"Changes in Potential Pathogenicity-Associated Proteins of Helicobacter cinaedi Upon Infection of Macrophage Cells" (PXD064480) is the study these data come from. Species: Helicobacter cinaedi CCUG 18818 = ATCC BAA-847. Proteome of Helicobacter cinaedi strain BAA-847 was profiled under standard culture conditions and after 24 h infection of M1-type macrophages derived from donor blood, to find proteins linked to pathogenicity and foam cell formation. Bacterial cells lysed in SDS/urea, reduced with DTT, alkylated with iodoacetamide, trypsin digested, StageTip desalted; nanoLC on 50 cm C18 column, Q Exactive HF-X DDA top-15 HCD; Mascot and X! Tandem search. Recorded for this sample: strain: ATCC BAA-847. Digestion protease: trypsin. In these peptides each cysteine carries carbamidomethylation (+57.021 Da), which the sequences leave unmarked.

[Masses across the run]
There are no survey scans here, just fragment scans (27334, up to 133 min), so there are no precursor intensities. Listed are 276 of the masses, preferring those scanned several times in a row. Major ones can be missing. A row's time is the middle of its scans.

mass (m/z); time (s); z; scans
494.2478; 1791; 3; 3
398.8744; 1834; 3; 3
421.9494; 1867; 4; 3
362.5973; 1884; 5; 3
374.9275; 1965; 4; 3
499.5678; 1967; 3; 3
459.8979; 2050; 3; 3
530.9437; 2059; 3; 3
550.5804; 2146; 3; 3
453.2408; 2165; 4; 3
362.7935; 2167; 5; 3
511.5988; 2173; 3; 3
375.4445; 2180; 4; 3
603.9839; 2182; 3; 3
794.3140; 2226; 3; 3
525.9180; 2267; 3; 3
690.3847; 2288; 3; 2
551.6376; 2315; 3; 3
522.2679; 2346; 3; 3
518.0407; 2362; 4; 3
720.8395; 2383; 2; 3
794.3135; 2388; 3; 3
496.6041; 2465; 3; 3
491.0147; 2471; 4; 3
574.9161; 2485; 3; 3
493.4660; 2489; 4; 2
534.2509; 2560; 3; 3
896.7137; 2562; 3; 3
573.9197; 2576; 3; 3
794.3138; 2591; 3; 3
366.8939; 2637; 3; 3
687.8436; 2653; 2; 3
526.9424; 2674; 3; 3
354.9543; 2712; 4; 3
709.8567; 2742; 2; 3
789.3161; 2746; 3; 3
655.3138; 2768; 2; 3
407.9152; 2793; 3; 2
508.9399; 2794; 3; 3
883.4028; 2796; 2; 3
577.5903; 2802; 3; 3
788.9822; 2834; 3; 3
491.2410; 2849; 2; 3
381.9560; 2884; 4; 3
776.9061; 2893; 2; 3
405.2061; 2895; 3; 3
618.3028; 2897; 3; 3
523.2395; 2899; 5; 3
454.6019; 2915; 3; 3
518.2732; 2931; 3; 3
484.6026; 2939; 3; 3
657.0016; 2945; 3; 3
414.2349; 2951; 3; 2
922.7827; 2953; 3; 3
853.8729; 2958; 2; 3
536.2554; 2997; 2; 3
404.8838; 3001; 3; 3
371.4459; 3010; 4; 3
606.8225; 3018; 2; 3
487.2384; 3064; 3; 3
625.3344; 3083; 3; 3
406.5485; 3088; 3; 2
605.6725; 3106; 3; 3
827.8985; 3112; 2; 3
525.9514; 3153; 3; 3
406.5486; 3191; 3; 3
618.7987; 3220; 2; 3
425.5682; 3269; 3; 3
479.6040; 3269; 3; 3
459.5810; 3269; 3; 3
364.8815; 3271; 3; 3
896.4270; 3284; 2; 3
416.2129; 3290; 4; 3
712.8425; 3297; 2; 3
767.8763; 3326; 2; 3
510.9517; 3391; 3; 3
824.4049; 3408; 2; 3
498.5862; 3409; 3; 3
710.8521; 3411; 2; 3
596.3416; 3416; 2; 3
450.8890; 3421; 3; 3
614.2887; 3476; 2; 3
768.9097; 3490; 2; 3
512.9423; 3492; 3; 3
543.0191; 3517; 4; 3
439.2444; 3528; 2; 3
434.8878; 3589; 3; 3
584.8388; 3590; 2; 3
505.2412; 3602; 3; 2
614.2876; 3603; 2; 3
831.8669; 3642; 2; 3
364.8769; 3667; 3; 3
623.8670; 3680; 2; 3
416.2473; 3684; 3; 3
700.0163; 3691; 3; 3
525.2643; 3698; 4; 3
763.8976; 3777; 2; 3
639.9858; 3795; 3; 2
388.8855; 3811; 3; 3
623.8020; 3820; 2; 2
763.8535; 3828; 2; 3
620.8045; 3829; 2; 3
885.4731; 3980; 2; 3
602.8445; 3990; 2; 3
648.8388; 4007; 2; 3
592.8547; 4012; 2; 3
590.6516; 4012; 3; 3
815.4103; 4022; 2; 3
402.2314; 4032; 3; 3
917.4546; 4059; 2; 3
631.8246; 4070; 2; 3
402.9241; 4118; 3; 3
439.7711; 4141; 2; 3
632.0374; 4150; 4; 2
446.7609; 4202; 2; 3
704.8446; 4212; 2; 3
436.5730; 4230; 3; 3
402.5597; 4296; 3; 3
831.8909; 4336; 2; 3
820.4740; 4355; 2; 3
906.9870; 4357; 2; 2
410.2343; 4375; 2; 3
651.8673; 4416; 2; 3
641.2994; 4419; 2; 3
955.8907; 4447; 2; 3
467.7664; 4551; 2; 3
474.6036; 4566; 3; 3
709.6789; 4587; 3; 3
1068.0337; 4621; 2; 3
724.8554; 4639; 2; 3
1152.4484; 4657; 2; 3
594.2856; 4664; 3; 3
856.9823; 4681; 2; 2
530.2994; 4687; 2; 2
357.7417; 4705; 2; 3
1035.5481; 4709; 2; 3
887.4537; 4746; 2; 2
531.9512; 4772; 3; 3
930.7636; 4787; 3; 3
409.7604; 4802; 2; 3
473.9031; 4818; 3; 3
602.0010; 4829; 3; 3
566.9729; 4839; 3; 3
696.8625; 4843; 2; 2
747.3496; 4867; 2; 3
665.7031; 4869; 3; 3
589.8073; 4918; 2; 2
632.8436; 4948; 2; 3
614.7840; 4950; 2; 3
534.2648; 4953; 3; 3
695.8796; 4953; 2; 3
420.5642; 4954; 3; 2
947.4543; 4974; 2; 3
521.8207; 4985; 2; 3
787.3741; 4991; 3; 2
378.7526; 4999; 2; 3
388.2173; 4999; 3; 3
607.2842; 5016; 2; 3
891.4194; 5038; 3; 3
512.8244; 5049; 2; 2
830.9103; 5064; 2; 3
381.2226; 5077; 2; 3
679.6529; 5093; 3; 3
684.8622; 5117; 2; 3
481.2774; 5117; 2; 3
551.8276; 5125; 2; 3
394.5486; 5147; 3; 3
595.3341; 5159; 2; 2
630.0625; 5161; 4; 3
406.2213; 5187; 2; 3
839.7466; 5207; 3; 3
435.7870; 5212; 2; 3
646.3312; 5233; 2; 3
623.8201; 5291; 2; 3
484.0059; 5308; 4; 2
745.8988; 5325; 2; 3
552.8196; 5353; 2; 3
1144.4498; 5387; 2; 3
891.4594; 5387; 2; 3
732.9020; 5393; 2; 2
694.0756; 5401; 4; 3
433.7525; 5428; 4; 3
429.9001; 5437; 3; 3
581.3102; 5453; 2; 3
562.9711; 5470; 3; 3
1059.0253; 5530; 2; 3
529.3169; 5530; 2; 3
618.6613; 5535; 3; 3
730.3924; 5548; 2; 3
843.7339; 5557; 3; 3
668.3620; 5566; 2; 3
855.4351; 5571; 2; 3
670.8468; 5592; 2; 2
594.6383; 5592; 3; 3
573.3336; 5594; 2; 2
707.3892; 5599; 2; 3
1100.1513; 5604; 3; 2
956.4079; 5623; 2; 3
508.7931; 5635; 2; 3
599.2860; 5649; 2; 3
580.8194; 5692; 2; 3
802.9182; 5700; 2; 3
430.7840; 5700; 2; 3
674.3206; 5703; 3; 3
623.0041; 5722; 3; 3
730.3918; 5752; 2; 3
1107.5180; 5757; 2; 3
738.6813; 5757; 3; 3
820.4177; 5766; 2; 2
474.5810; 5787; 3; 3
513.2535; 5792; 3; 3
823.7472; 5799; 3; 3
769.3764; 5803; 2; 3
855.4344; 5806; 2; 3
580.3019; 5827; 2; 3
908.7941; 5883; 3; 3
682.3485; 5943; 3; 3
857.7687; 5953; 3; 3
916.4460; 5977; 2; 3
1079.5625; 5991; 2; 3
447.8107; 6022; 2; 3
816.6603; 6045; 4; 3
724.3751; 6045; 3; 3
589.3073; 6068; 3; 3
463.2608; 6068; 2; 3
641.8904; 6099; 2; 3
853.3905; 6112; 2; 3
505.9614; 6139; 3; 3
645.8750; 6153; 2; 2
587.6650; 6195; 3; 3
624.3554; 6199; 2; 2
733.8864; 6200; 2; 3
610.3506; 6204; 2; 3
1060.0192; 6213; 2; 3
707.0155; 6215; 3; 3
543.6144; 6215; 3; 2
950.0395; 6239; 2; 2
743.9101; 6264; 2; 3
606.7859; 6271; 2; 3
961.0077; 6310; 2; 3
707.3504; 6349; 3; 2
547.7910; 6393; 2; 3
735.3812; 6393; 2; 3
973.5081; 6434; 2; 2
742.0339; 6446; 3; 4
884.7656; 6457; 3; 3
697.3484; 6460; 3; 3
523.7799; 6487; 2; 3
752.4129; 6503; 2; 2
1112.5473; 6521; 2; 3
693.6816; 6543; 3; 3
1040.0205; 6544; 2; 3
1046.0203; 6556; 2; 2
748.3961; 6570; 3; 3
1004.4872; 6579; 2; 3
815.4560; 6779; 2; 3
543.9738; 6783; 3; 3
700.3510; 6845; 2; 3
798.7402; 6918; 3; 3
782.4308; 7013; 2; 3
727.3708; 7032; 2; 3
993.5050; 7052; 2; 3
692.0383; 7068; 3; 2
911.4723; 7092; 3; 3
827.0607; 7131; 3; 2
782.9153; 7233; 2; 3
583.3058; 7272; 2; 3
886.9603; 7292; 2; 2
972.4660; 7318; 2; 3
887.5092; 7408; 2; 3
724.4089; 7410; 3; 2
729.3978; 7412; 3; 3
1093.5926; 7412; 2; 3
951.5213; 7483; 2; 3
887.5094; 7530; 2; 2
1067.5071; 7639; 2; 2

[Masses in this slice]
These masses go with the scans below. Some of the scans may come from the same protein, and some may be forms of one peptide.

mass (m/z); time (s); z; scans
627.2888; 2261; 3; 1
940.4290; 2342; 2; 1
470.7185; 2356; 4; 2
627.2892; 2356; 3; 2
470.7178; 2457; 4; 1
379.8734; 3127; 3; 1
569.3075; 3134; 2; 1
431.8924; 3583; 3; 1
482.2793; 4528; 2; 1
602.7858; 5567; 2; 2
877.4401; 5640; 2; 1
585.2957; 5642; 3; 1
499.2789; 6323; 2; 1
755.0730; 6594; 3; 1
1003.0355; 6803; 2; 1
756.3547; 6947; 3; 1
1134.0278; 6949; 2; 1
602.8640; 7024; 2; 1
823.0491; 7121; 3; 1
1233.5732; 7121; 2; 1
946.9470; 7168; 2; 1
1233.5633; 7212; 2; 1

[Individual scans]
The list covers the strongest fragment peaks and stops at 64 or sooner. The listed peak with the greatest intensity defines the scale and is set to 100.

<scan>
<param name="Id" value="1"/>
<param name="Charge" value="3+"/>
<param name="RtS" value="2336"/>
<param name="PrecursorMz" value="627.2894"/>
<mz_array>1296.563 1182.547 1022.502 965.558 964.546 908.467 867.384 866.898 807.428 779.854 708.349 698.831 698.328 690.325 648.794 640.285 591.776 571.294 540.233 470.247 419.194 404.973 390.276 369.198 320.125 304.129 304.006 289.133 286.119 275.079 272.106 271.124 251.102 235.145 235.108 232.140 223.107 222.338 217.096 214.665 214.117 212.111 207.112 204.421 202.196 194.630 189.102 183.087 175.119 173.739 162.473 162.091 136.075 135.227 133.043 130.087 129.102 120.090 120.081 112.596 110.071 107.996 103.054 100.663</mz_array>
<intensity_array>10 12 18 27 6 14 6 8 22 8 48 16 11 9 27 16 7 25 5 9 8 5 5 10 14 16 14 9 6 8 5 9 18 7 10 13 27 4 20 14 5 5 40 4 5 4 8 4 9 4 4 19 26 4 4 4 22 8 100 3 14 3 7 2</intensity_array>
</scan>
Possible peptides: {"FSSYVNCNTVHTTHGR": "confident"}
From: 2-oxoglutarate-acceptor oxidoreductase subunit OorB (oorB, A0ABN0B8A6)
Marked peaks: 175.119 y1, 232.140 y2, 369.198 y3, 470.247 y4, 571.294 y5, 708.349 y6, 807.428 y7, 908.467 y8, 1022.502 y9, 1182.547 y10, 591.776 y10^2, 1296.563 y11, 648.794 y11^2, 779.854 y13^2, 866.898 y15^2, 235.108 b2, 698.328 b6, 640.285 y11-17^2, 217.096 b2-18, 304.129 b3-18, 207.112 a2, 214.117 int VN, 223.107 int SY-28, 251.102 int SY, 275.079 int NC, 110.071 immonium H, 120.081 immonium F, 133.043 immonium C(cam), 136.075 immonium Y

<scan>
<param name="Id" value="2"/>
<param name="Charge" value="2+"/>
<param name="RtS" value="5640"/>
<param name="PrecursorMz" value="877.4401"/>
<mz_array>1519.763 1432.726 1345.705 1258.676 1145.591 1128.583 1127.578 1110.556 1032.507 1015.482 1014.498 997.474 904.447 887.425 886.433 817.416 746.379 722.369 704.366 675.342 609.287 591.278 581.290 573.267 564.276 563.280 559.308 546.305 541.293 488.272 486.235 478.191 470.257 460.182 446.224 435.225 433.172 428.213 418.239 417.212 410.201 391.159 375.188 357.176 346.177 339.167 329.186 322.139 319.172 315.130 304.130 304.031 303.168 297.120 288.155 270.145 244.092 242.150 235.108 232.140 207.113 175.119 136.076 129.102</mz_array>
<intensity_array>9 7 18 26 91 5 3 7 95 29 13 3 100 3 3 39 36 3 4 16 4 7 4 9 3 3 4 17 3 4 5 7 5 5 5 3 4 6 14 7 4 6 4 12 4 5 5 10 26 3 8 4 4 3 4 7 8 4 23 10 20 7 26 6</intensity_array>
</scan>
Possible peptides: {"YASSSLLQSAAEQVSGR": "confident"}
From: DUF3240 domain-containing protein (HCBAA847_1758, A0AAI8MNR1)
Marked peaks: 175.119 y1, 232.140 y2, 319.172 y3, 418.239 y4, 675.342 y6, 746.379 y7, 817.416 y8, 904.447 y9, 1032.507 y10, 1145.591 y11, 1258.676 y12, 1345.705 y13, 1432.726 y14, 1519.763 y15, 235.108 b2, 322.139 b3, 609.287 b6, 722.369 b7, 886.433 y9-18, 887.425 y9-17, 1014.498 y10-18, 1015.482 y10-17, 1127.578 y11-18, 304.130 b3-18, 391.159 b4-18, 478.191 b5-18, 591.278 b6-18, 704.366 b7-18, 207.113 a2, 581.290 a6, 242.150 int LQ, 270.145 int SSL-18, 288.155 int SSL, 339.167 int EQV-18, 357.176 int EQV, 375.188 int SSSL, 428.213 int AEQV, 136.076 immonium Y

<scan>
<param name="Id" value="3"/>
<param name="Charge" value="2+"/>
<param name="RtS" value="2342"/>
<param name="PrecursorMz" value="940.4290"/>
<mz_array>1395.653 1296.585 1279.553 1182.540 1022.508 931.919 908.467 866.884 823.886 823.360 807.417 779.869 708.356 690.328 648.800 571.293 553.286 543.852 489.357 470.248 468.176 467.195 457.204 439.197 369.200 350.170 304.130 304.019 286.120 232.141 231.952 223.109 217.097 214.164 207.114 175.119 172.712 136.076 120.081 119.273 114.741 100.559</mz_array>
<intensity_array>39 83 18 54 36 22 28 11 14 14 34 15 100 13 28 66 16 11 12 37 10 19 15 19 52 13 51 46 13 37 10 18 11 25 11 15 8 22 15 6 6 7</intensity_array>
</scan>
The same neutral mass as scan 1, in a different charge state and at about the same time. Shared peaks include scan 1's y7, y8, y9, y10, y11, y11^2, y13^2 and y15^2.
Possible peptides: {"FSSYVNCNTVHTTHGR": "confident"}
From: 2-oxoglutarate-acceptor oxidoreductase subunit OorB (oorB, A0ABN0B8A6)
Marked peaks: 175.119 y1, 232.141 y2, 369.200 y3, 470.248 y4, 571.293 y5, 708.356 y6, 807.417 y7, 908.467 y8, 1022.508 y9, 1182.540 y10, 1296.585 y11, 648.800 y11^2, 1395.653 y12, 779.869 y13^2, 866.884 y15^2, 553.286 y5-18, 1279.553 y11-17, 217.097 b2-18, 304.130 b3-18, 467.195 b4-18, 207.114 a2, 931.919 precursor-17^2, 350.170 int SYV, 120.081 immonium F, 136.076 immonium Y

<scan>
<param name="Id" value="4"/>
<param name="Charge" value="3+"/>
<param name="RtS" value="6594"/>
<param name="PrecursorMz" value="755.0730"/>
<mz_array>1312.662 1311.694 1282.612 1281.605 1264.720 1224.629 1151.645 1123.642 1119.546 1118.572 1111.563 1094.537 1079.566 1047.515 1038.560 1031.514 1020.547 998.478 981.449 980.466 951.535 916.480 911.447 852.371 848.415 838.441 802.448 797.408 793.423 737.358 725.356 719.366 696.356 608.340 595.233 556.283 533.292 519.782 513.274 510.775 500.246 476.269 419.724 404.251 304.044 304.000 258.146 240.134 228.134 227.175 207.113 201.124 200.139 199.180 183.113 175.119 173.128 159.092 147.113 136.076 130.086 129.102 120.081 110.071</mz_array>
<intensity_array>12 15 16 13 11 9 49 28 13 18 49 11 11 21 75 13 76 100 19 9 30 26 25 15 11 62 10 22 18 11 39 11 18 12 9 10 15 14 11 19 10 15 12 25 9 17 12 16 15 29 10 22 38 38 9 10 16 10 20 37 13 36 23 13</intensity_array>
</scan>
Possible peptides: {"NIERPDLLSIISNTYEKEK at M+1": "confident"}
From: ATPase (HCCG_00825, A0ABN0BBY3)
Marked peaks: 147.113 y1, 404.251 y3, 533.292 y4, 696.356 y5, 797.408 y6, 911.447 y7, 998.478 y8, 1111.563 y9, 556.283 y9^2, 1311.694 y11, 228.134 b2, 513.274 b4, 725.356 b6, 838.441 b7, 419.724 b7^2, 951.535 b8, 476.269 b8^2, 1038.560 b9, 519.782 b9^2, 1151.645 b10, 1264.720 b11, 129.102 y1-18, 130.086 y1-17, 258.146 y2-18, 980.466 y8-18, 981.449 y8-17, 1094.537 y9-17, 1020.547 b9-18, 510.775 b9-18^2, 200.139 a2, 1123.642 a10, 173.128 int LS-28, 183.113 int LS-18, 199.180 int LL-28, 201.124 int LS, 227.175 int LL, 136.076 immonium Y

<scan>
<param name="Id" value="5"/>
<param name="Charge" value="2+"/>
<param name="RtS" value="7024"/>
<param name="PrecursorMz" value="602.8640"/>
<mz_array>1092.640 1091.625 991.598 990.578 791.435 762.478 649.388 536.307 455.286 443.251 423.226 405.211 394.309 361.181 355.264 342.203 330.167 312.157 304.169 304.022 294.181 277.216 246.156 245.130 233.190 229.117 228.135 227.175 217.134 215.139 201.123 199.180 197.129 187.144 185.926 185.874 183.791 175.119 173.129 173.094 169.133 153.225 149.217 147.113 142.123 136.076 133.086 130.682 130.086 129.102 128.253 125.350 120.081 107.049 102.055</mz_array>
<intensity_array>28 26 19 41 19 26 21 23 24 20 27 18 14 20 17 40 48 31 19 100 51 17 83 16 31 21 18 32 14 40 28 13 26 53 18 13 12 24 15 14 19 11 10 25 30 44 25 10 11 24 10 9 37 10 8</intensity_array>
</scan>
Possible peptides: {"ITDILLIEFK": "confident"}
From: ATPase (HCCG_00825, A0ABN0BBY3)
Marked peaks: 147.113 y1, 294.181 y2, 423.226 y3, 536.307 y4, 649.388 y5, 762.478 y6, 990.578 y8, 1091.625 y9, 215.139 b2, 330.167 b3, 443.251 b4, 129.102 y1-18, 130.086 y1-17, 405.211 y3-18, 197.129 b2-18, 312.157 b3-18, 187.144 a2, 342.203 int DIL, 455.286 int DILL, 102.055 immonium E, 120.081 immonium F

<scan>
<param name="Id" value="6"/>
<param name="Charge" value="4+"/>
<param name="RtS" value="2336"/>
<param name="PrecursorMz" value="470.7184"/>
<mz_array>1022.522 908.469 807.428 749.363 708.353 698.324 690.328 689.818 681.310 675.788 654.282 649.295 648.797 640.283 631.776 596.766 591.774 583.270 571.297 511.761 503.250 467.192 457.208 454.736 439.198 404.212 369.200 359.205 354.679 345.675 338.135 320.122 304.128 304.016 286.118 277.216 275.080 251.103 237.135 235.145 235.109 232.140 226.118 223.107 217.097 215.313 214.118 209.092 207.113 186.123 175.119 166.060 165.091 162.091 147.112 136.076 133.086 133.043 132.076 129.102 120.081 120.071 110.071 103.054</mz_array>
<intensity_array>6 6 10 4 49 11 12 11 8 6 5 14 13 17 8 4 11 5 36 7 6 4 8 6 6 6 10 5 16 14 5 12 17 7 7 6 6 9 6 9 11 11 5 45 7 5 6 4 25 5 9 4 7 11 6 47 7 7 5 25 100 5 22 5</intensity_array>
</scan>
The same neutral mass as scan 3, in a different charge state and at about the same time. Shared peaks include scan 3's y2, y3, y5, y6, y7, y8, y9 and y11^2.
Possible peptides: {"FSSYVNCNTVHTTHGR": "confident"}
From: 2-oxoglutarate-acceptor oxidoreductase subunit OorB (oorB, A0ABN0B8A6)
Marked peaks: 175.119 y1, 232.140 y2, 369.200 y3, 571.297 y5, 708.353 y6, 354.679 y6^2, 807.428 y7, 404.212 y7^2, 908.469 y8, 454.736 y8^2, 1022.522 y9, 511.761 y9^2, 591.774 y10^2, 648.797 y11^2, 235.109 b2, 698.324 b6, 345.675 y6-18^2, 503.250 y9-17^2, 583.270 y10-17^2, 640.283 y11-17^2, 689.818 y12-17^2, 217.097 b2-18, 304.128 b3-18, 467.192 b4-18, 207.113 a2, 186.123 int VN-28, 214.118 int VN, 223.107 int SY-28, 237.135 int VH, 251.103 int SY, 275.080 int NC, 320.122 int SSY-18, 338.135 int SSY, 110.071 immonium H, 120.081 immonium F, 133.043 immonium C(cam), 136.076 immonium Y, 649.295 y11^2+i

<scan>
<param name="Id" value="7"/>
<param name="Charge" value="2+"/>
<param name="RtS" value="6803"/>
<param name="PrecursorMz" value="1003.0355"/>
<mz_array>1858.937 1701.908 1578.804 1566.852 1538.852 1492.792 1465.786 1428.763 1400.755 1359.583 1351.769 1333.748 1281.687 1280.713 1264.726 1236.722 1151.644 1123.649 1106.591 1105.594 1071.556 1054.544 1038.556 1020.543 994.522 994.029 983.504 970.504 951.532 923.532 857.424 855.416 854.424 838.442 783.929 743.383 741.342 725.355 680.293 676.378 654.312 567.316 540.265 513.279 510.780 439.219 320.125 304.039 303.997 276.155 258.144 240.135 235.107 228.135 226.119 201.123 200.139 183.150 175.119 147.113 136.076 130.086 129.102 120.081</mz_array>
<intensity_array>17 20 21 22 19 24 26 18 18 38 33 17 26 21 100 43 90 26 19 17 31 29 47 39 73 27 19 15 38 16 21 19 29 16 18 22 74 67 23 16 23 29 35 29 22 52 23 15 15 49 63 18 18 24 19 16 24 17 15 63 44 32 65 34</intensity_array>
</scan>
Possible peptides: {"NIERPDLLSIISNTYEK": "confident"}
From: ATPase (HCCG_00825, A0ABN0BBY3)
Marked peaks: 147.113 y1, 276.155 y2, 439.219 y3, 540.265 y4, 654.312 y5, 741.342 y6, 854.424 y7, 1054.544 y9, 1280.713 y11, 1492.792 y13, 228.135 b2, 513.279 b4, 725.355 b6, 838.442 b7, 951.532 b8, 1038.556 b9, 1151.644 b10, 1264.726 b11, 1351.769 b12, 676.378 b12^2, 1465.786 b13, 1566.852 b14, 783.929 b14^2, 1858.937 b16, 129.102 y1-18, 130.086 y1-17, 258.144 y2-18, 1020.543 b9-18, 510.780 b9-18^2, 567.316 b10-18^2, 1333.748 b12-18, 200.139 a2, 923.532 a8, 1123.649 a10, 1538.852 a14, 994.029 precursor-18^2, 994.522 precursor-17^2, 201.123 int LS, 136.076 immonium Y

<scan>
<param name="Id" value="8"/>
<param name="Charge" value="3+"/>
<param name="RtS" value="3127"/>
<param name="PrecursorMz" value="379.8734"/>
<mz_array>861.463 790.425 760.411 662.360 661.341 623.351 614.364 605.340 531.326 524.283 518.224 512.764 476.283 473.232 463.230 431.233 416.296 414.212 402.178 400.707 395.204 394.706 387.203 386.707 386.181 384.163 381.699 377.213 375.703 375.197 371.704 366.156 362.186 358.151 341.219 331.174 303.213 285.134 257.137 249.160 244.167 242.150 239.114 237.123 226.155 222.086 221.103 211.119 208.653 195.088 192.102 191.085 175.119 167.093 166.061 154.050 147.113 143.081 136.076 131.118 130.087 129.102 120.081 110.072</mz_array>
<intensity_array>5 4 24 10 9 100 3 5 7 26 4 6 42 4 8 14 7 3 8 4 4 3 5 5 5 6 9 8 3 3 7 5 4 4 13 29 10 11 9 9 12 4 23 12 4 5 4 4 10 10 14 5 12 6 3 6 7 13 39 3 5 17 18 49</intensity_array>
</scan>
Possible peptides: {"IYTHFTTRV": "confident"}
From: DUF3240 domain-containing protein (HCBAA847_1758, A0AAI8MNR1)
Marked peaks: 476.283 y4, 623.351 y5, 760.411 y6, 861.463 y7, 431.233 y7^2, 512.764 y8^2, 605.340 y5-18, 371.704 y6-18^2, 249.160 a2, 211.119 int TH-28, 221.103 int TH-18, 239.114 int TH, 285.134 int HF, 386.181 int THF, 402.178 int YTH, 110.072 immonium H, 120.081 immonium F, 136.076 immonium Y

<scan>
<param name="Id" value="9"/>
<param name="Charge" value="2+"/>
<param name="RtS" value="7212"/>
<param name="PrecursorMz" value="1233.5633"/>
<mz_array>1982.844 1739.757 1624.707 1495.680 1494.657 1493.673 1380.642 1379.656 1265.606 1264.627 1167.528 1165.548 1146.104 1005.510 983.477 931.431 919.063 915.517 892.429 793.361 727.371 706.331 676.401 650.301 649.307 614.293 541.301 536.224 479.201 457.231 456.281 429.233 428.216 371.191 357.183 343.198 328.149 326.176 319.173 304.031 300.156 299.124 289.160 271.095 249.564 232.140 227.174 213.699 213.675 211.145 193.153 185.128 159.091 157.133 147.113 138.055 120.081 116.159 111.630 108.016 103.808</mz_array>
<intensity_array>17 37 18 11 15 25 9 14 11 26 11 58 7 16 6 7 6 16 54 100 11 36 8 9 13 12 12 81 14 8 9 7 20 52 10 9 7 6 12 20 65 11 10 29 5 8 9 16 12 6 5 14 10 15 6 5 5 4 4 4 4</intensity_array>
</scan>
Possible peptides: {"AIDALGWN(+0.98)MNDVCIVSGIGCSGR": "leaning", "AIDALGWNMN(+0.98)DVCIVSGIGCSGR": "doubtful"}
From: 2-oxoglutarate-acceptor oxidoreductase subunit OorB (oorB, A0ABN0B8A6)
Marked peaks, taking the likeliest candidate: 232.140 y2, 319.173 y3, 479.201 y4, 536.224 y5, 649.307 y6, 706.331 y7, 793.361 y8, 892.429 y9, 1005.510 y10, 1165.548 y11, 1264.627 y12, 1379.656 y13, 1493.673 y14, 1624.707 y15, 1739.757 y16, 1982.844 y18, 185.128 b2, 300.156 b3, 371.191 b4, 541.301 b6, 727.371 b7, 157.133 a2, 343.198 a4, 159.091 immonium W

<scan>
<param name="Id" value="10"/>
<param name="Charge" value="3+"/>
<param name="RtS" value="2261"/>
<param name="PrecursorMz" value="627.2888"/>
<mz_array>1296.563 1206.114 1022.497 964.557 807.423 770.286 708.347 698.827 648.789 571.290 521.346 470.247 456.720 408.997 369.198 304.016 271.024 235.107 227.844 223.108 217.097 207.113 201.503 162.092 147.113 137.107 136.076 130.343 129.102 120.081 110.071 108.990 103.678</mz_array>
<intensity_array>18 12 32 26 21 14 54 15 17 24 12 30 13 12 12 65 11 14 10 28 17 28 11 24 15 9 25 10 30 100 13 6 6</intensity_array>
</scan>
Same neutral mass as scan 6, in a different charge state. Shared peaks include scan 6's b2, y3, y5, y6, y7 and y11^2.
Possible peptides: {"FSSYVNCNTVHTTHGR": "confident"}
From: 2-oxoglutarate-acceptor oxidoreductase subunit OorB (oorB, A0ABN0B8A6)
Marked peaks: 369.198 y3, 470.247 y4, 571.290 y5, 708.347 y6, 807.423 y7, 1022.497 y9, 1296.563 y11, 648.789 y11^2, 235.107 b2, 217.097 b2-18, 207.113 a2, 110.071 immonium H, 120.081 immonium F, 136.076 immonium Y

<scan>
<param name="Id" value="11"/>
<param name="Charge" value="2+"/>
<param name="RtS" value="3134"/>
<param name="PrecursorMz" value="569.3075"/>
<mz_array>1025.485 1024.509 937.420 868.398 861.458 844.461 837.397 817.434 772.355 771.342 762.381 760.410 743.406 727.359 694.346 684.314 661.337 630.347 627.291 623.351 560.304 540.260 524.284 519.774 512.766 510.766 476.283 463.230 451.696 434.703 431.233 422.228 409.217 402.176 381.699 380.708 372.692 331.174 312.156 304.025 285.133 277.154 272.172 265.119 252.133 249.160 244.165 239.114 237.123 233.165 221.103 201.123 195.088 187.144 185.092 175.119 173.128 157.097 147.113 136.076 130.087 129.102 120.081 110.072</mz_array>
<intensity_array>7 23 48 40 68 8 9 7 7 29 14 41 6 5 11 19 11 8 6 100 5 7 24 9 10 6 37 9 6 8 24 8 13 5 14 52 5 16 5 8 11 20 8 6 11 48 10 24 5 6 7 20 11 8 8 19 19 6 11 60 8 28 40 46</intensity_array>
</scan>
The same neutral mass as scan 8, in a different charge state and at about the same time. Recurring here: that scan's y4, y5, y6, y7, y7^2 and y8^2.
Possible peptides: {"IYTHFTTRV": "confident"}
From: DUF3240 domain-containing protein (HCBAA847_1758, A0AAI8MNR1)
Marked peaks: 476.283 y4, 623.351 y5, 760.410 y6, 380.708 y6^2, 861.458 y7, 431.233 y7^2, 512.766 y8^2, 277.154 b2, 510.766 b8^2, 422.228 y7-18^2, 249.160 a2, 560.304 precursor-18^2, 221.103 int TH-18, 237.123 int YT-28, 239.114 int TH, 265.119 int YT, 285.133 int HF, 402.176 int YTH, 110.072 immonium H, 120.081 immonium F, 136.076 immonium Y

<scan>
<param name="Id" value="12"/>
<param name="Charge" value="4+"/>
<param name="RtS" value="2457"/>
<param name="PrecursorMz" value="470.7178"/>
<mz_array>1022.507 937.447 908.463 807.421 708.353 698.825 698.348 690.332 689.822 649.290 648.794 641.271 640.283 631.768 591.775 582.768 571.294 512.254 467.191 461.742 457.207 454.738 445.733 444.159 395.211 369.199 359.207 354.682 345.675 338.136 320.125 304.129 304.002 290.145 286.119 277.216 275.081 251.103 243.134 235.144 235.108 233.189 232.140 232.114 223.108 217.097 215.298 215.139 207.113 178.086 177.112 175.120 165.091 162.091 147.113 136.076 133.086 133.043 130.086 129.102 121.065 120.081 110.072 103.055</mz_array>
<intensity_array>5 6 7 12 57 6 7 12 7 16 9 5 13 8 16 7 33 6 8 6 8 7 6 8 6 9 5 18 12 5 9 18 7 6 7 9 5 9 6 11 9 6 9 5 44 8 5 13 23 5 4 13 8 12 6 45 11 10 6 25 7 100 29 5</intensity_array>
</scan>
Same neutral mass as scan 3, at another charge, but 2 min later. Shared peaks include that scan's y2, y3, y5, y6, y7, y8, y9 and y11^2.
Possible peptides: {"FSSYVNCNTVHTTHGR": "confident"}
From: 2-oxoglutarate-acceptor oxidoreductase subunit OorB (oorB, A0ABN0B8A6)
Marked peaks: 175.120 y1, 232.140 y2, 369.199 y3, 571.294 y5, 708.353 y6, 354.682 y6^2, 807.421 y7, 908.463 y8, 454.738 y8^2, 1022.507 y9, 591.775 y10^2, 648.794 y11^2, 235.108 b2, 345.675 y6-18^2, 395.211 y7-18^2, 445.733 y8-18^2, 582.768 y10-18^2, 640.283 y11-17^2, 689.822 y12-17^2, 217.097 b2-18, 304.129 b3-18, 467.191 b4-18, 207.113 a2, 223.108 int SY-28, 251.103 int SY, 275.081 int NC, 320.125 int SSY-18, 338.136 int SSY, 110.072 immonium H, 120.081 immonium F, 133.043 immonium C(cam), 136.076 immonium Y

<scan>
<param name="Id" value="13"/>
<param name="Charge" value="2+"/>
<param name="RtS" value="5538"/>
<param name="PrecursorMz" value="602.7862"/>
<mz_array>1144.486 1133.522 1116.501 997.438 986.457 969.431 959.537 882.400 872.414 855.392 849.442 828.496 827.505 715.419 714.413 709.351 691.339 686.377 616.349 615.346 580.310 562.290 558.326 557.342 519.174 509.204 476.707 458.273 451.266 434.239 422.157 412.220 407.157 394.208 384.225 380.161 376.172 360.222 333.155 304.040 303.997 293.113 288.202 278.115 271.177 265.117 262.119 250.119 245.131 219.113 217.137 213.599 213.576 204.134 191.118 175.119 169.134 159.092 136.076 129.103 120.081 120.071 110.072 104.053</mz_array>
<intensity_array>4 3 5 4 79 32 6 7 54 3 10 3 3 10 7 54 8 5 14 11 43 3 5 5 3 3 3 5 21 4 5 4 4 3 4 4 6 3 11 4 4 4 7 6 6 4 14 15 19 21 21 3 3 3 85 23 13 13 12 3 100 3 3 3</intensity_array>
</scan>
Possible peptides: {"AFNYEEYLR": "confident"}
From: 2-oxoglutarate-acceptor oxidoreductase subunit OorB (oorB, A0ABN0B8A6)
Marked peaks: 175.119 y1, 288.202 y2, 451.266 y3, 580.310 y4, 709.351 y5, 872.414 y6, 986.457 y7, 1133.522 y8, 219.113 b2, 333.155 b3, 271.177 y2-17, 434.239 y3-17, 691.339 y5-18, 855.392 y6-17, 969.431 y7-17, 1116.501 y8-17, 191.118 a2, 250.119 int NY-28, 262.119 int FN, 265.117 int YE-28, 278.115 int NY, 293.113 int YE, 407.157 int NYE, 422.157 int YEE, 120.081 immonium F, 136.076 immonium Y

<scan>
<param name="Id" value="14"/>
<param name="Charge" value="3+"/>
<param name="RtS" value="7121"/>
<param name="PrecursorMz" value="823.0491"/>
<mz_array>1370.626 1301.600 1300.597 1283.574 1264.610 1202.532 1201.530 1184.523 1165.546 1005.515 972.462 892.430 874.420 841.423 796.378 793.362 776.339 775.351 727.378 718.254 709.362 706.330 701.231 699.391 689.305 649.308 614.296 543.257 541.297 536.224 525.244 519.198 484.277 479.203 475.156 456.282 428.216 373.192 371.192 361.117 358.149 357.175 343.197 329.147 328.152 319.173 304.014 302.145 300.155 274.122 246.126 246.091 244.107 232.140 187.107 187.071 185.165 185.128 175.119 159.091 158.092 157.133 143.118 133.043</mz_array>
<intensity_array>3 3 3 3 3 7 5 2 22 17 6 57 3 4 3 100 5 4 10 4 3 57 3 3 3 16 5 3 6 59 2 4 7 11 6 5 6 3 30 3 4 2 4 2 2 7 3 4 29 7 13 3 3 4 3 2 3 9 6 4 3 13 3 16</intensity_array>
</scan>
Possible peptides: {"AIDALGWNMNDVCIVSGIGCSGR at M+2": "leaning", "AIDALGWNMN(+0.98)DVCIVSGIGCSGR at M+1": "doubtful"}
From: 2-oxoglutarate-acceptor oxidoreductase subunit OorB (oorB, A0ABN0B8A6)
Marked peaks, taking the likeliest candidate: 175.119 y1, 232.140 y2, 319.173 y3, 479.203 y4, 536.224 y5, 649.308 y6, 706.330 y7, 793.362 y8, 892.430 y9, 1005.515 y10, 1165.546 y11, 1264.610 y12, 185.128 b2, 300.155 b3, 371.192 b4, 484.277 b5, 541.297 b6, 727.378 b7, 841.423 b8, 972.462 b9, 1201.530 b11, 1300.597 b12, 158.092 y1-17, 302.145 y3-17, 519.198 y5-17, 689.305 y7-17, 775.351 y8-18, 776.339 y8-17, 874.420 y9-18, 709.362 b7-18, 1283.574 b12-17, 157.133 a2, 343.197 a4, 456.282 a5, 187.071 int DA, 187.107 int VS, 244.107 int GW, 246.091 int NM, 246.126 int CI-28, 274.122 int CI, 329.147 int NDV, 357.175 int DALG, 358.149 int GWN, 361.117 int MND, 373.192 int VCI, 133.043 immonium C(cam), 159.091 immonium W, 1202.532 b11+i, 1301.600 b12+i

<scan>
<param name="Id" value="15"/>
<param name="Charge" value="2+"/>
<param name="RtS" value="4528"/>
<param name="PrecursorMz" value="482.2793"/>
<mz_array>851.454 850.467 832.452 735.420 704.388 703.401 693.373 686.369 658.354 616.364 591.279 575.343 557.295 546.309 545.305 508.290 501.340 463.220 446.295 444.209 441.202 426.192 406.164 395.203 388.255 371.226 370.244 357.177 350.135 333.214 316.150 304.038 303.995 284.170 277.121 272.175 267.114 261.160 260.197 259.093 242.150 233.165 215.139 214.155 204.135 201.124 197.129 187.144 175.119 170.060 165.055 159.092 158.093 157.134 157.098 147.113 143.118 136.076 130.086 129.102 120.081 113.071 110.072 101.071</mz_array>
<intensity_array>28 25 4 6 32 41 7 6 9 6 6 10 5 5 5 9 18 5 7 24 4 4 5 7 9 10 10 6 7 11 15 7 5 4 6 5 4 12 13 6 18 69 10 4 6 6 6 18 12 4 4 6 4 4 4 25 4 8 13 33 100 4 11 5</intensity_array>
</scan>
Possible peptides: {"IFSDIQIK": "confident"}
From: ATPase (HCCG_00825, A0ABN0BBY3)
Marked peaks: 147.113 y1, 260.197 y2, 388.255 y3, 501.340 y4, 616.364 y5, 703.401 y6, 850.467 y7, 261.160 b2, 463.220 b4, 129.102 y1-18, 130.086 y1-17, 370.244 y3-18, 371.226 y3-17, 686.369 y6-17, 832.452 y7-18, 233.165 a2, 214.155 int IQ-28, 242.150 int IQ, 316.150 int SDI, 350.135 int FSD, 357.177 int DIQ, 444.209 int SDIQ, 101.071 immonium Q, 120.081 immonium F

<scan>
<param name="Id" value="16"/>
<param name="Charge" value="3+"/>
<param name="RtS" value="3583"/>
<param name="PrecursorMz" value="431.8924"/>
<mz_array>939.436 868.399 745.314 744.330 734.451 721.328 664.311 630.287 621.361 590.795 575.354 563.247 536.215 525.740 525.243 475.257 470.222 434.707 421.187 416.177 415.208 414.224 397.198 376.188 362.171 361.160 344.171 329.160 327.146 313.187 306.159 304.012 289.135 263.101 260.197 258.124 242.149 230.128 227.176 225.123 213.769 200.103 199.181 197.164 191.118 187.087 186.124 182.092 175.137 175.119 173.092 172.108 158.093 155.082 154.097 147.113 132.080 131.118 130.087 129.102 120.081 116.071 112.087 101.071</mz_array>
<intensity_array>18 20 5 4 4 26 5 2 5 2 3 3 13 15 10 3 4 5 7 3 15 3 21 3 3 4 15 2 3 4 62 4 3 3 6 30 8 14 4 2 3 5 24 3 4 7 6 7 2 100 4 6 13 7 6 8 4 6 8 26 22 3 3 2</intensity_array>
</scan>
Possible peptides: {"LLQAFGKDDMR": "confident"}
From: DUF3240 domain-containing protein (HCBAA847_1758, A0AAI8MNR1)
Marked peaks: 175.119 y1, 306.159 y2, 421.187 y3, 536.215 y4, 664.311 y5, 721.328 y6, 868.399 y7, 434.707 y7^2, 939.436 y8, 470.222 y8^2, 590.795 y10^2, 227.176 b2, 158.093 y1-17, 289.135 y2-17, 525.243 y9-18^2, 525.740 y9-17^2, 199.181 a2, 172.108 int QA-28, 186.124 int GK, 200.103 int QA, 242.149 int LQ, 313.187 int LQA, 416.177 int GKDD, 101.071 immonium Q, 112.087 immonium R-17, 120.081 immonium F

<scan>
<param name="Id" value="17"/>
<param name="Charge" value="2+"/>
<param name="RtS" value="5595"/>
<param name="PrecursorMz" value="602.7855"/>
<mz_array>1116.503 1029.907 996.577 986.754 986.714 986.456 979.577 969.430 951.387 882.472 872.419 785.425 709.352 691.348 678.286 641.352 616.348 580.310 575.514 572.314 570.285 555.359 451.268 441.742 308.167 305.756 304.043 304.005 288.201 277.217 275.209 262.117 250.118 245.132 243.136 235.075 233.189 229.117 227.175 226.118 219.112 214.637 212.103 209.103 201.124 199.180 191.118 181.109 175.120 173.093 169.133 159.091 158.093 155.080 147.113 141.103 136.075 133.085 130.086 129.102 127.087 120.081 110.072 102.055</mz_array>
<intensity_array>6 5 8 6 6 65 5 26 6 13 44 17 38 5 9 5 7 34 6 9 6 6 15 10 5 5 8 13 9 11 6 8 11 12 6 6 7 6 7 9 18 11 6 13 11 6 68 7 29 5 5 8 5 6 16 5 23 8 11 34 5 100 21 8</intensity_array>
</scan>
The same precursor as scan 13. Shared peaks include scan 13's b2, y1, y2, y3, y4, y5, y6 and y7.
Possible peptides: {"AFNYEEYLR": "confident"}
From: 2-oxoglutarate-acceptor oxidoreductase subunit OorB (oorB, A0ABN0B8A6)
Marked peaks: 175.120 y1, 288.201 y2, 451.268 y3, 580.310 y4, 709.352 y5, 872.419 y6, 986.456 y7, 219.112 b2, 158.093 y1-17, 691.348 y5-18, 969.430 y7-17, 1116.503 y8-17, 191.118 a2, 262.117 int FN, 102.055 immonium E, 120.081 immonium F, 136.075 immonium Y

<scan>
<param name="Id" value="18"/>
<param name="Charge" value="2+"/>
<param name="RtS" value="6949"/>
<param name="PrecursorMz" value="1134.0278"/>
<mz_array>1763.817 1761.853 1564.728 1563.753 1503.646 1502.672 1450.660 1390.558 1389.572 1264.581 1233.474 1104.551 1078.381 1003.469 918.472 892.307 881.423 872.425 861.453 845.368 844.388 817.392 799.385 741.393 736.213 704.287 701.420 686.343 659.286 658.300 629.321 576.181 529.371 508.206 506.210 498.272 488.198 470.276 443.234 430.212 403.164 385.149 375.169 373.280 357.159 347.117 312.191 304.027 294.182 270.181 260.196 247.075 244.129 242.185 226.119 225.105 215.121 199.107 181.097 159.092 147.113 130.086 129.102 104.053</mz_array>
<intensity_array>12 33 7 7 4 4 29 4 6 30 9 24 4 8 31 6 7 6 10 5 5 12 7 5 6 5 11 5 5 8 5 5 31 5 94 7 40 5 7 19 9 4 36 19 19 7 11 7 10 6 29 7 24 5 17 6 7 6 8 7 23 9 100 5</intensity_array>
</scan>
Possible peptides: {"MDKMPTLWCWGCGDGVILK": "confident"}
From: 2-oxoglutarate-acceptor oxidoreductase subunit OorB (oorB, A0ABN0B8A6)
Marked peaks: 147.113 y1, 260.196 y2, 373.280 y3, 529.371 y5, 701.420 y7, 861.453 y8, 918.472 y9, 1104.551 y10, 1264.581 y11, 1450.660 y12, 1563.753 y13, 1761.853 y15, 881.423 y15^2, 247.075 b2, 375.169 b3, 506.210 b4, 817.392 b7, 1003.469 b8, 129.102 y1-18, 130.086 y1-17, 242.185 y2-18, 872.425 y15-18^2, 357.159 b3-18, 488.198 b4-18, 799.385 b7-18, 1389.572 b11-17, 181.097 int PT-18, 199.107 int PT, 244.129 int DK, 270.181 int GVI, 294.182 int PTL-18, 312.191 int PTL, 347.117 int WC, 443.234 int MPTL, 498.272 int PTLW, 658.300 int PTLWC, 104.053 immonium M, 159.092 immonium W

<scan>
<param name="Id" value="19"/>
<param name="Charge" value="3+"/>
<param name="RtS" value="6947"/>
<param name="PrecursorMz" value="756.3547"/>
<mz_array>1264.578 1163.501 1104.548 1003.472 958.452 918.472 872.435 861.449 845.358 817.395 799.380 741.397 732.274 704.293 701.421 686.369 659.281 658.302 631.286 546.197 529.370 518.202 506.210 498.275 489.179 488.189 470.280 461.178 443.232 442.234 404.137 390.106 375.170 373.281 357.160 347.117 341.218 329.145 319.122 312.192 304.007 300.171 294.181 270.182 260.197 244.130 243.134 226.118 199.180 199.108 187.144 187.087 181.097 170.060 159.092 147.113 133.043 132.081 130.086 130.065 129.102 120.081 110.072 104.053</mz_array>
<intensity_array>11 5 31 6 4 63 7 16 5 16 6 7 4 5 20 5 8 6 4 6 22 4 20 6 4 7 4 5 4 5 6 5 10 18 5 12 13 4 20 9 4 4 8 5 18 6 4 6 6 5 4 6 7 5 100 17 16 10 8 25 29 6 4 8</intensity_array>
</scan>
Same neutral mass as scan 18, at another charge and at about the same time. Shared peaks include that scan's y2, y3, y5, y7, y8, y9, y10 and y11.
Possible peptides: {"MDKMPTLWCWGCGDGVILK": "confident"}
From: 2-oxoglutarate-acceptor oxidoreductase subunit OorB (oorB, A0ABN0B8A6)
Marked peaks: 147.113 y1, 260.197 y2, 373.281 y3, 187.144 y3^2, 529.370 y5, 701.421 y7, 861.449 y8, 918.472 y9, 1104.548 y10, 1264.578 y11, 375.170 b3, 506.210 b4, 817.395 b7, 1003.472 b8, 1163.501 b9, 129.102 y1-18, 130.086 y1-17, 357.160 b3-18, 489.179 b4-17, 799.380 b7-18, 181.097 int PT-18, 199.108 int PT, 244.130 int DK, 270.182 int GVI, 294.181 int PTL-18, 300.171 int LW, 312.192 int PTL, 319.122 int WC-28, 329.145 int GDGV, 347.117 int WC, 390.106 int GCGD, 404.137 int CWG, 443.232 int MPTL, 658.302 int PTLWC, 104.053 immonium M, 133.043 immonium C(cam), 159.092 immonium W

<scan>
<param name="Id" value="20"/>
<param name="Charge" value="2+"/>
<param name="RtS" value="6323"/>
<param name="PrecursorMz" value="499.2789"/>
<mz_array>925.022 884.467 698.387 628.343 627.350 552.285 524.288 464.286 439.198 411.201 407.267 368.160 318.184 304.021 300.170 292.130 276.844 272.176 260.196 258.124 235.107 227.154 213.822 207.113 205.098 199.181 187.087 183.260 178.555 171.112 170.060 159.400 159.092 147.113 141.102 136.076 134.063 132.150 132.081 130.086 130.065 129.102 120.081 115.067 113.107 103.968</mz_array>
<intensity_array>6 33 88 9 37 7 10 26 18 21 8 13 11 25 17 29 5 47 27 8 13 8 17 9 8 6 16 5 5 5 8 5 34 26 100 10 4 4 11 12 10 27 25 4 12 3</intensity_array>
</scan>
Possible peptides: {"IWAYGFLK": "confident"}
From: ATPase (HCCG_00825, A0ABN0BBY3)
Marked peaks: 147.113 y1, 260.196 y2, 407.267 y3, 464.286 y4, 627.350 y5, 698.387 y6, 884.467 y7, 300.170 b2, 129.102 y1-18, 130.086 y1-17, 272.176 a2, 205.098 int GF, 207.113 int AY-28, 235.107 int AY, 258.124 int WA, 292.130 int AYG, 318.184 int GFL, 368.160 int YGF, 439.198 int AYGF, 120.081 immonium F, 136.076 immonium Y, 159.092 immonium W

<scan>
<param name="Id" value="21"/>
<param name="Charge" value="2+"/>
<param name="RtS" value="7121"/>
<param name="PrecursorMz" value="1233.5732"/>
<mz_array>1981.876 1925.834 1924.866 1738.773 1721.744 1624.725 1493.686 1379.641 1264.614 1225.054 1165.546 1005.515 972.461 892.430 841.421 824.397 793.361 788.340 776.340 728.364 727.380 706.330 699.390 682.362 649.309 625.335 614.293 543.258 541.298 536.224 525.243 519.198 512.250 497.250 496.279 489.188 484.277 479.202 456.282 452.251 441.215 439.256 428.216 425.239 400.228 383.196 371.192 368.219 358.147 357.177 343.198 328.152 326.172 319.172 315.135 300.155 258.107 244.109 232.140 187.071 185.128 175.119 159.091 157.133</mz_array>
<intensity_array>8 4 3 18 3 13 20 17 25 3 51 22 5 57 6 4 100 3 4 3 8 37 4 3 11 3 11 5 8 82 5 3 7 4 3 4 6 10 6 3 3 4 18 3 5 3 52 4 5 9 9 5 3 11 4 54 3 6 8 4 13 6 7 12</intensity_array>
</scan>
Possible peptides: {"AIDALGWNMNDVCIVSGIGCSGR at M+1": "confident"}
From: 2-oxoglutarate-acceptor oxidoreductase subunit OorB (oorB, A0ABN0B8A6)
Marked peaks: 175.119 y1, 232.140 y2, 319.172 y3, 479.202 y4, 536.224 y5, 649.309 y6, 706.330 y7, 793.361 y8, 892.430 y9, 1005.515 y10, 1165.546 y11, 1264.614 y12, 1379.641 y13, 1493.686 y14, 1624.725 y15, 1738.773 y16, 1981.876 y18, 185.128 b2, 300.155 b3, 371.192 b4, 484.277 b5, 541.298 b6, 727.380 b7, 841.421 b8, 972.461 b9, 519.198 y5-17, 776.340 y8-17, 1721.744 y16-17, 824.397 b8-17, 157.133 a2, 343.198 a4, 456.282 a5, 187.071 int DA, 244.109 int GW, 357.177 int DALG, 489.188 int GWNM, 159.091 immonium W

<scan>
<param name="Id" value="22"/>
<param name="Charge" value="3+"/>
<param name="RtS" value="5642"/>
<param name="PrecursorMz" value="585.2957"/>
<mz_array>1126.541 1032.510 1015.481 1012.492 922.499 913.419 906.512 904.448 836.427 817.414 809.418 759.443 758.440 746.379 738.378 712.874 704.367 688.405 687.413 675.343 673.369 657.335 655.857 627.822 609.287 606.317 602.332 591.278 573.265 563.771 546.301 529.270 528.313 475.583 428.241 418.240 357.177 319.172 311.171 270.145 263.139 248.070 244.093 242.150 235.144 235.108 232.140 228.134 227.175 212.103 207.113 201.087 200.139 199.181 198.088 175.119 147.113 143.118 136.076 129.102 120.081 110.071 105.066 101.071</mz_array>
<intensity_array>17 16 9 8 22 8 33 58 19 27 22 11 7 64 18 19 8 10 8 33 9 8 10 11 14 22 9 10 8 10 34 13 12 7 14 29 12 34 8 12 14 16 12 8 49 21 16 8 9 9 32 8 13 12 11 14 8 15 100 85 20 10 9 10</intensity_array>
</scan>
Same neutral mass as scan 2, in a different charge state and at about the same time. Shared peaks include scan 2's y2, y3, y4, y6, y7, y8, y9 and y10.
Possible peptides: {"YASSSLLQSAAEQVSGR": "confident"}
From: DUF3240 domain-containing protein (HCBAA847_1758, A0AAI8MNR1)
Marked peaks: 175.119 y1, 232.140 y2, 319.172 y3, 418.240 y4, 546.301 y5, 675.343 y6, 746.379 y7, 817.414 y8, 904.448 y9, 1032.510 y10, 235.108 b2, 609.287 b6, 529.270 y5-17, 657.335 y6-18, 1015.481 y10-17, 591.278 b6-18, 704.367 b7-18, 207.113 a2, 199.181 int LL-28, 200.139 int QV-28, 201.087 int AE, 227.175 int LL, 228.134 int QV, 242.150 int LQ, 357.177 int EQV, 101.071 immonium Q, 136.076 immonium Y

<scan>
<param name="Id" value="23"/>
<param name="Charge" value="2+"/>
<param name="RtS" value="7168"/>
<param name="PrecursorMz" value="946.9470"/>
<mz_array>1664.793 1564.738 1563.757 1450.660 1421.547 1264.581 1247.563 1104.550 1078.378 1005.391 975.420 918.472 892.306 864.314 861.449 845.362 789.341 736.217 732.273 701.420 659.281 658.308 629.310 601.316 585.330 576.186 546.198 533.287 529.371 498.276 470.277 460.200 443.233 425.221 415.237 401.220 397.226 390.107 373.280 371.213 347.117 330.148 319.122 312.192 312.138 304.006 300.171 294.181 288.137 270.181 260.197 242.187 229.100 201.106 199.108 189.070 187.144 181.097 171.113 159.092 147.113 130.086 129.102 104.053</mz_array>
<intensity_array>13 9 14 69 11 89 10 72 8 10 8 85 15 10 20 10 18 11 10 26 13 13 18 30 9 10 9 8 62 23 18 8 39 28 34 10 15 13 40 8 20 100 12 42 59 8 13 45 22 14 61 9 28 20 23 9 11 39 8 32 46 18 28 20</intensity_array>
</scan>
Against scan 18, this peptide measures about 374.16 Da lighter. Shared peaks include that scan's y5, y7, y8, y9, y10, y11, y12 and y13. Moved by the same mass: that scan's b7 to 443.233 (b4 here), b8 to 629.310 (b5 here).
Possible peptides: {"MPTLWCWGCGDGVILK": "confident"}
From: 2-oxoglutarate-acceptor oxidoreductase subunit OorB (oorB, A0ABN0B8A6)
Marked peaks: 147.113 y1, 260.197 y2, 373.280 y3, 529.371 y5, 701.420 y7, 861.449 y8, 918.472 y9, 1104.550 y10, 1264.581 y11, 1450.660 y12, 1563.757 y13, 1664.793 y14, 229.100 b2, 330.148 b3, 443.233 b4, 629.310 b5, 789.341 b6, 975.420 b7, 1421.547 b12, 129.102 y1-18, 130.086 y1-17, 242.187 y2-18, 1247.563 y11-17, 312.138 b3-18, 425.221 b4-18, 201.106 a2, 415.237 a4, 601.316 a5, 171.113 int PT-28, 181.097 int PT-18, 199.108 int PT, 270.181 int GVI, 294.181 int PTL-18, 300.171 int LW, 312.192 int PTL, 319.122 int WC-28, 347.117 int WC, 390.107 int GCGD, 401.220 int TLW, 460.200 int LWC, 104.053 immonium M, 159.092 immonium W

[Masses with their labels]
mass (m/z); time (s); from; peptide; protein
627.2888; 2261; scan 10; FSSYVNCNTVHTTHGR; oorB
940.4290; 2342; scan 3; FSSYVNCNTVHTTHGR; oorB
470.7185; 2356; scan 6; FSSYVNCNTVHTTHGR; oorB
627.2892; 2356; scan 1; FSSYVNCNTVHTTHGR; oorB
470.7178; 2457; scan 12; FSSYVNCNTVHTTHGR; oorB
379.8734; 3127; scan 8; IYTHFTTRV; DUF3240 domain-containing protein (A0AAI8MNR1)
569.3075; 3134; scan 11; IYTHFTTRV; DUF3240 domain-containing protein (A0AAI8MNR1)
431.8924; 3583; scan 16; LLQAFGKDDMR; DUF3240 domain-containing protein (A0AAI8MNR1)
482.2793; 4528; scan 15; IFSDIQIK; ATPase (A0ABN0BBY3)
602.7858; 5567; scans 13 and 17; AFNYEEYLR; oorB
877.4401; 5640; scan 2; YASSSLLQSAAEQVSGR; DUF3240 domain-containing protein (A0AAI8MNR1)
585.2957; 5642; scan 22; YASSSLLQSAAEQVSGR; DUF3240 domain-containing protein (A0AAI8MNR1)
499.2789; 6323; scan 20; IWAYGFLK; ATPase (A0ABN0BBY3)
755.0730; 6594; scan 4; NIERPDLLSIISNTYEKEK at M+1; ATPase (A0ABN0BBY3)
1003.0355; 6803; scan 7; NIERPDLLSIISNTYEK; ATPase (A0ABN0BBY3)
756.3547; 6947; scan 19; MDKMPTLWCWGCGDGVILK; oorB
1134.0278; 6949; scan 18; MDKMPTLWCWGCGDGVILK; oorB
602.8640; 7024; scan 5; ITDILLIEFK; ATPase (A0ABN0BBY3)
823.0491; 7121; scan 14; AIDALGWNMNDVCIVSGIGCSGR at M+2 (uncertain); oorB
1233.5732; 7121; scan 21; AIDALGWNMNDVCIVSGIGCSGR at M+1; oorB
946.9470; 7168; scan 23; MPTLWCWGCGDGVILK; oorB
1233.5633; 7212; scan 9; AIDALGWN(+0.98)MNDVCIVSGIGCSGR (uncertain); oorB

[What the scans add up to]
- Scans 1, 3, 6, 9, 10, 12, 13, 14, 17, 18, 19, 21 and 23: 5 peptides of 2-oxoglutarate-acceptor oxidoreductase subunit OorB (oorB, A0ABN0B8A6). These scans cover residues 2-29 and 34-72 of its 275 residues.
- Scans 2, 8, 11, 16 and 22: 3 peptides of DUF3240 domain-containing protein (HCBAA847_1758, A0AAI8MNR1). These scans cover residues 38-54 and 76-95 of its 95 residues.
- Scans 4, 5, 7, 15 and 20: 5 peptides of ATPase (HCCG_00825, A0ABN0BBY3). These scans cover residues 444-451, 460-488 and 522-529 of its 594 residues.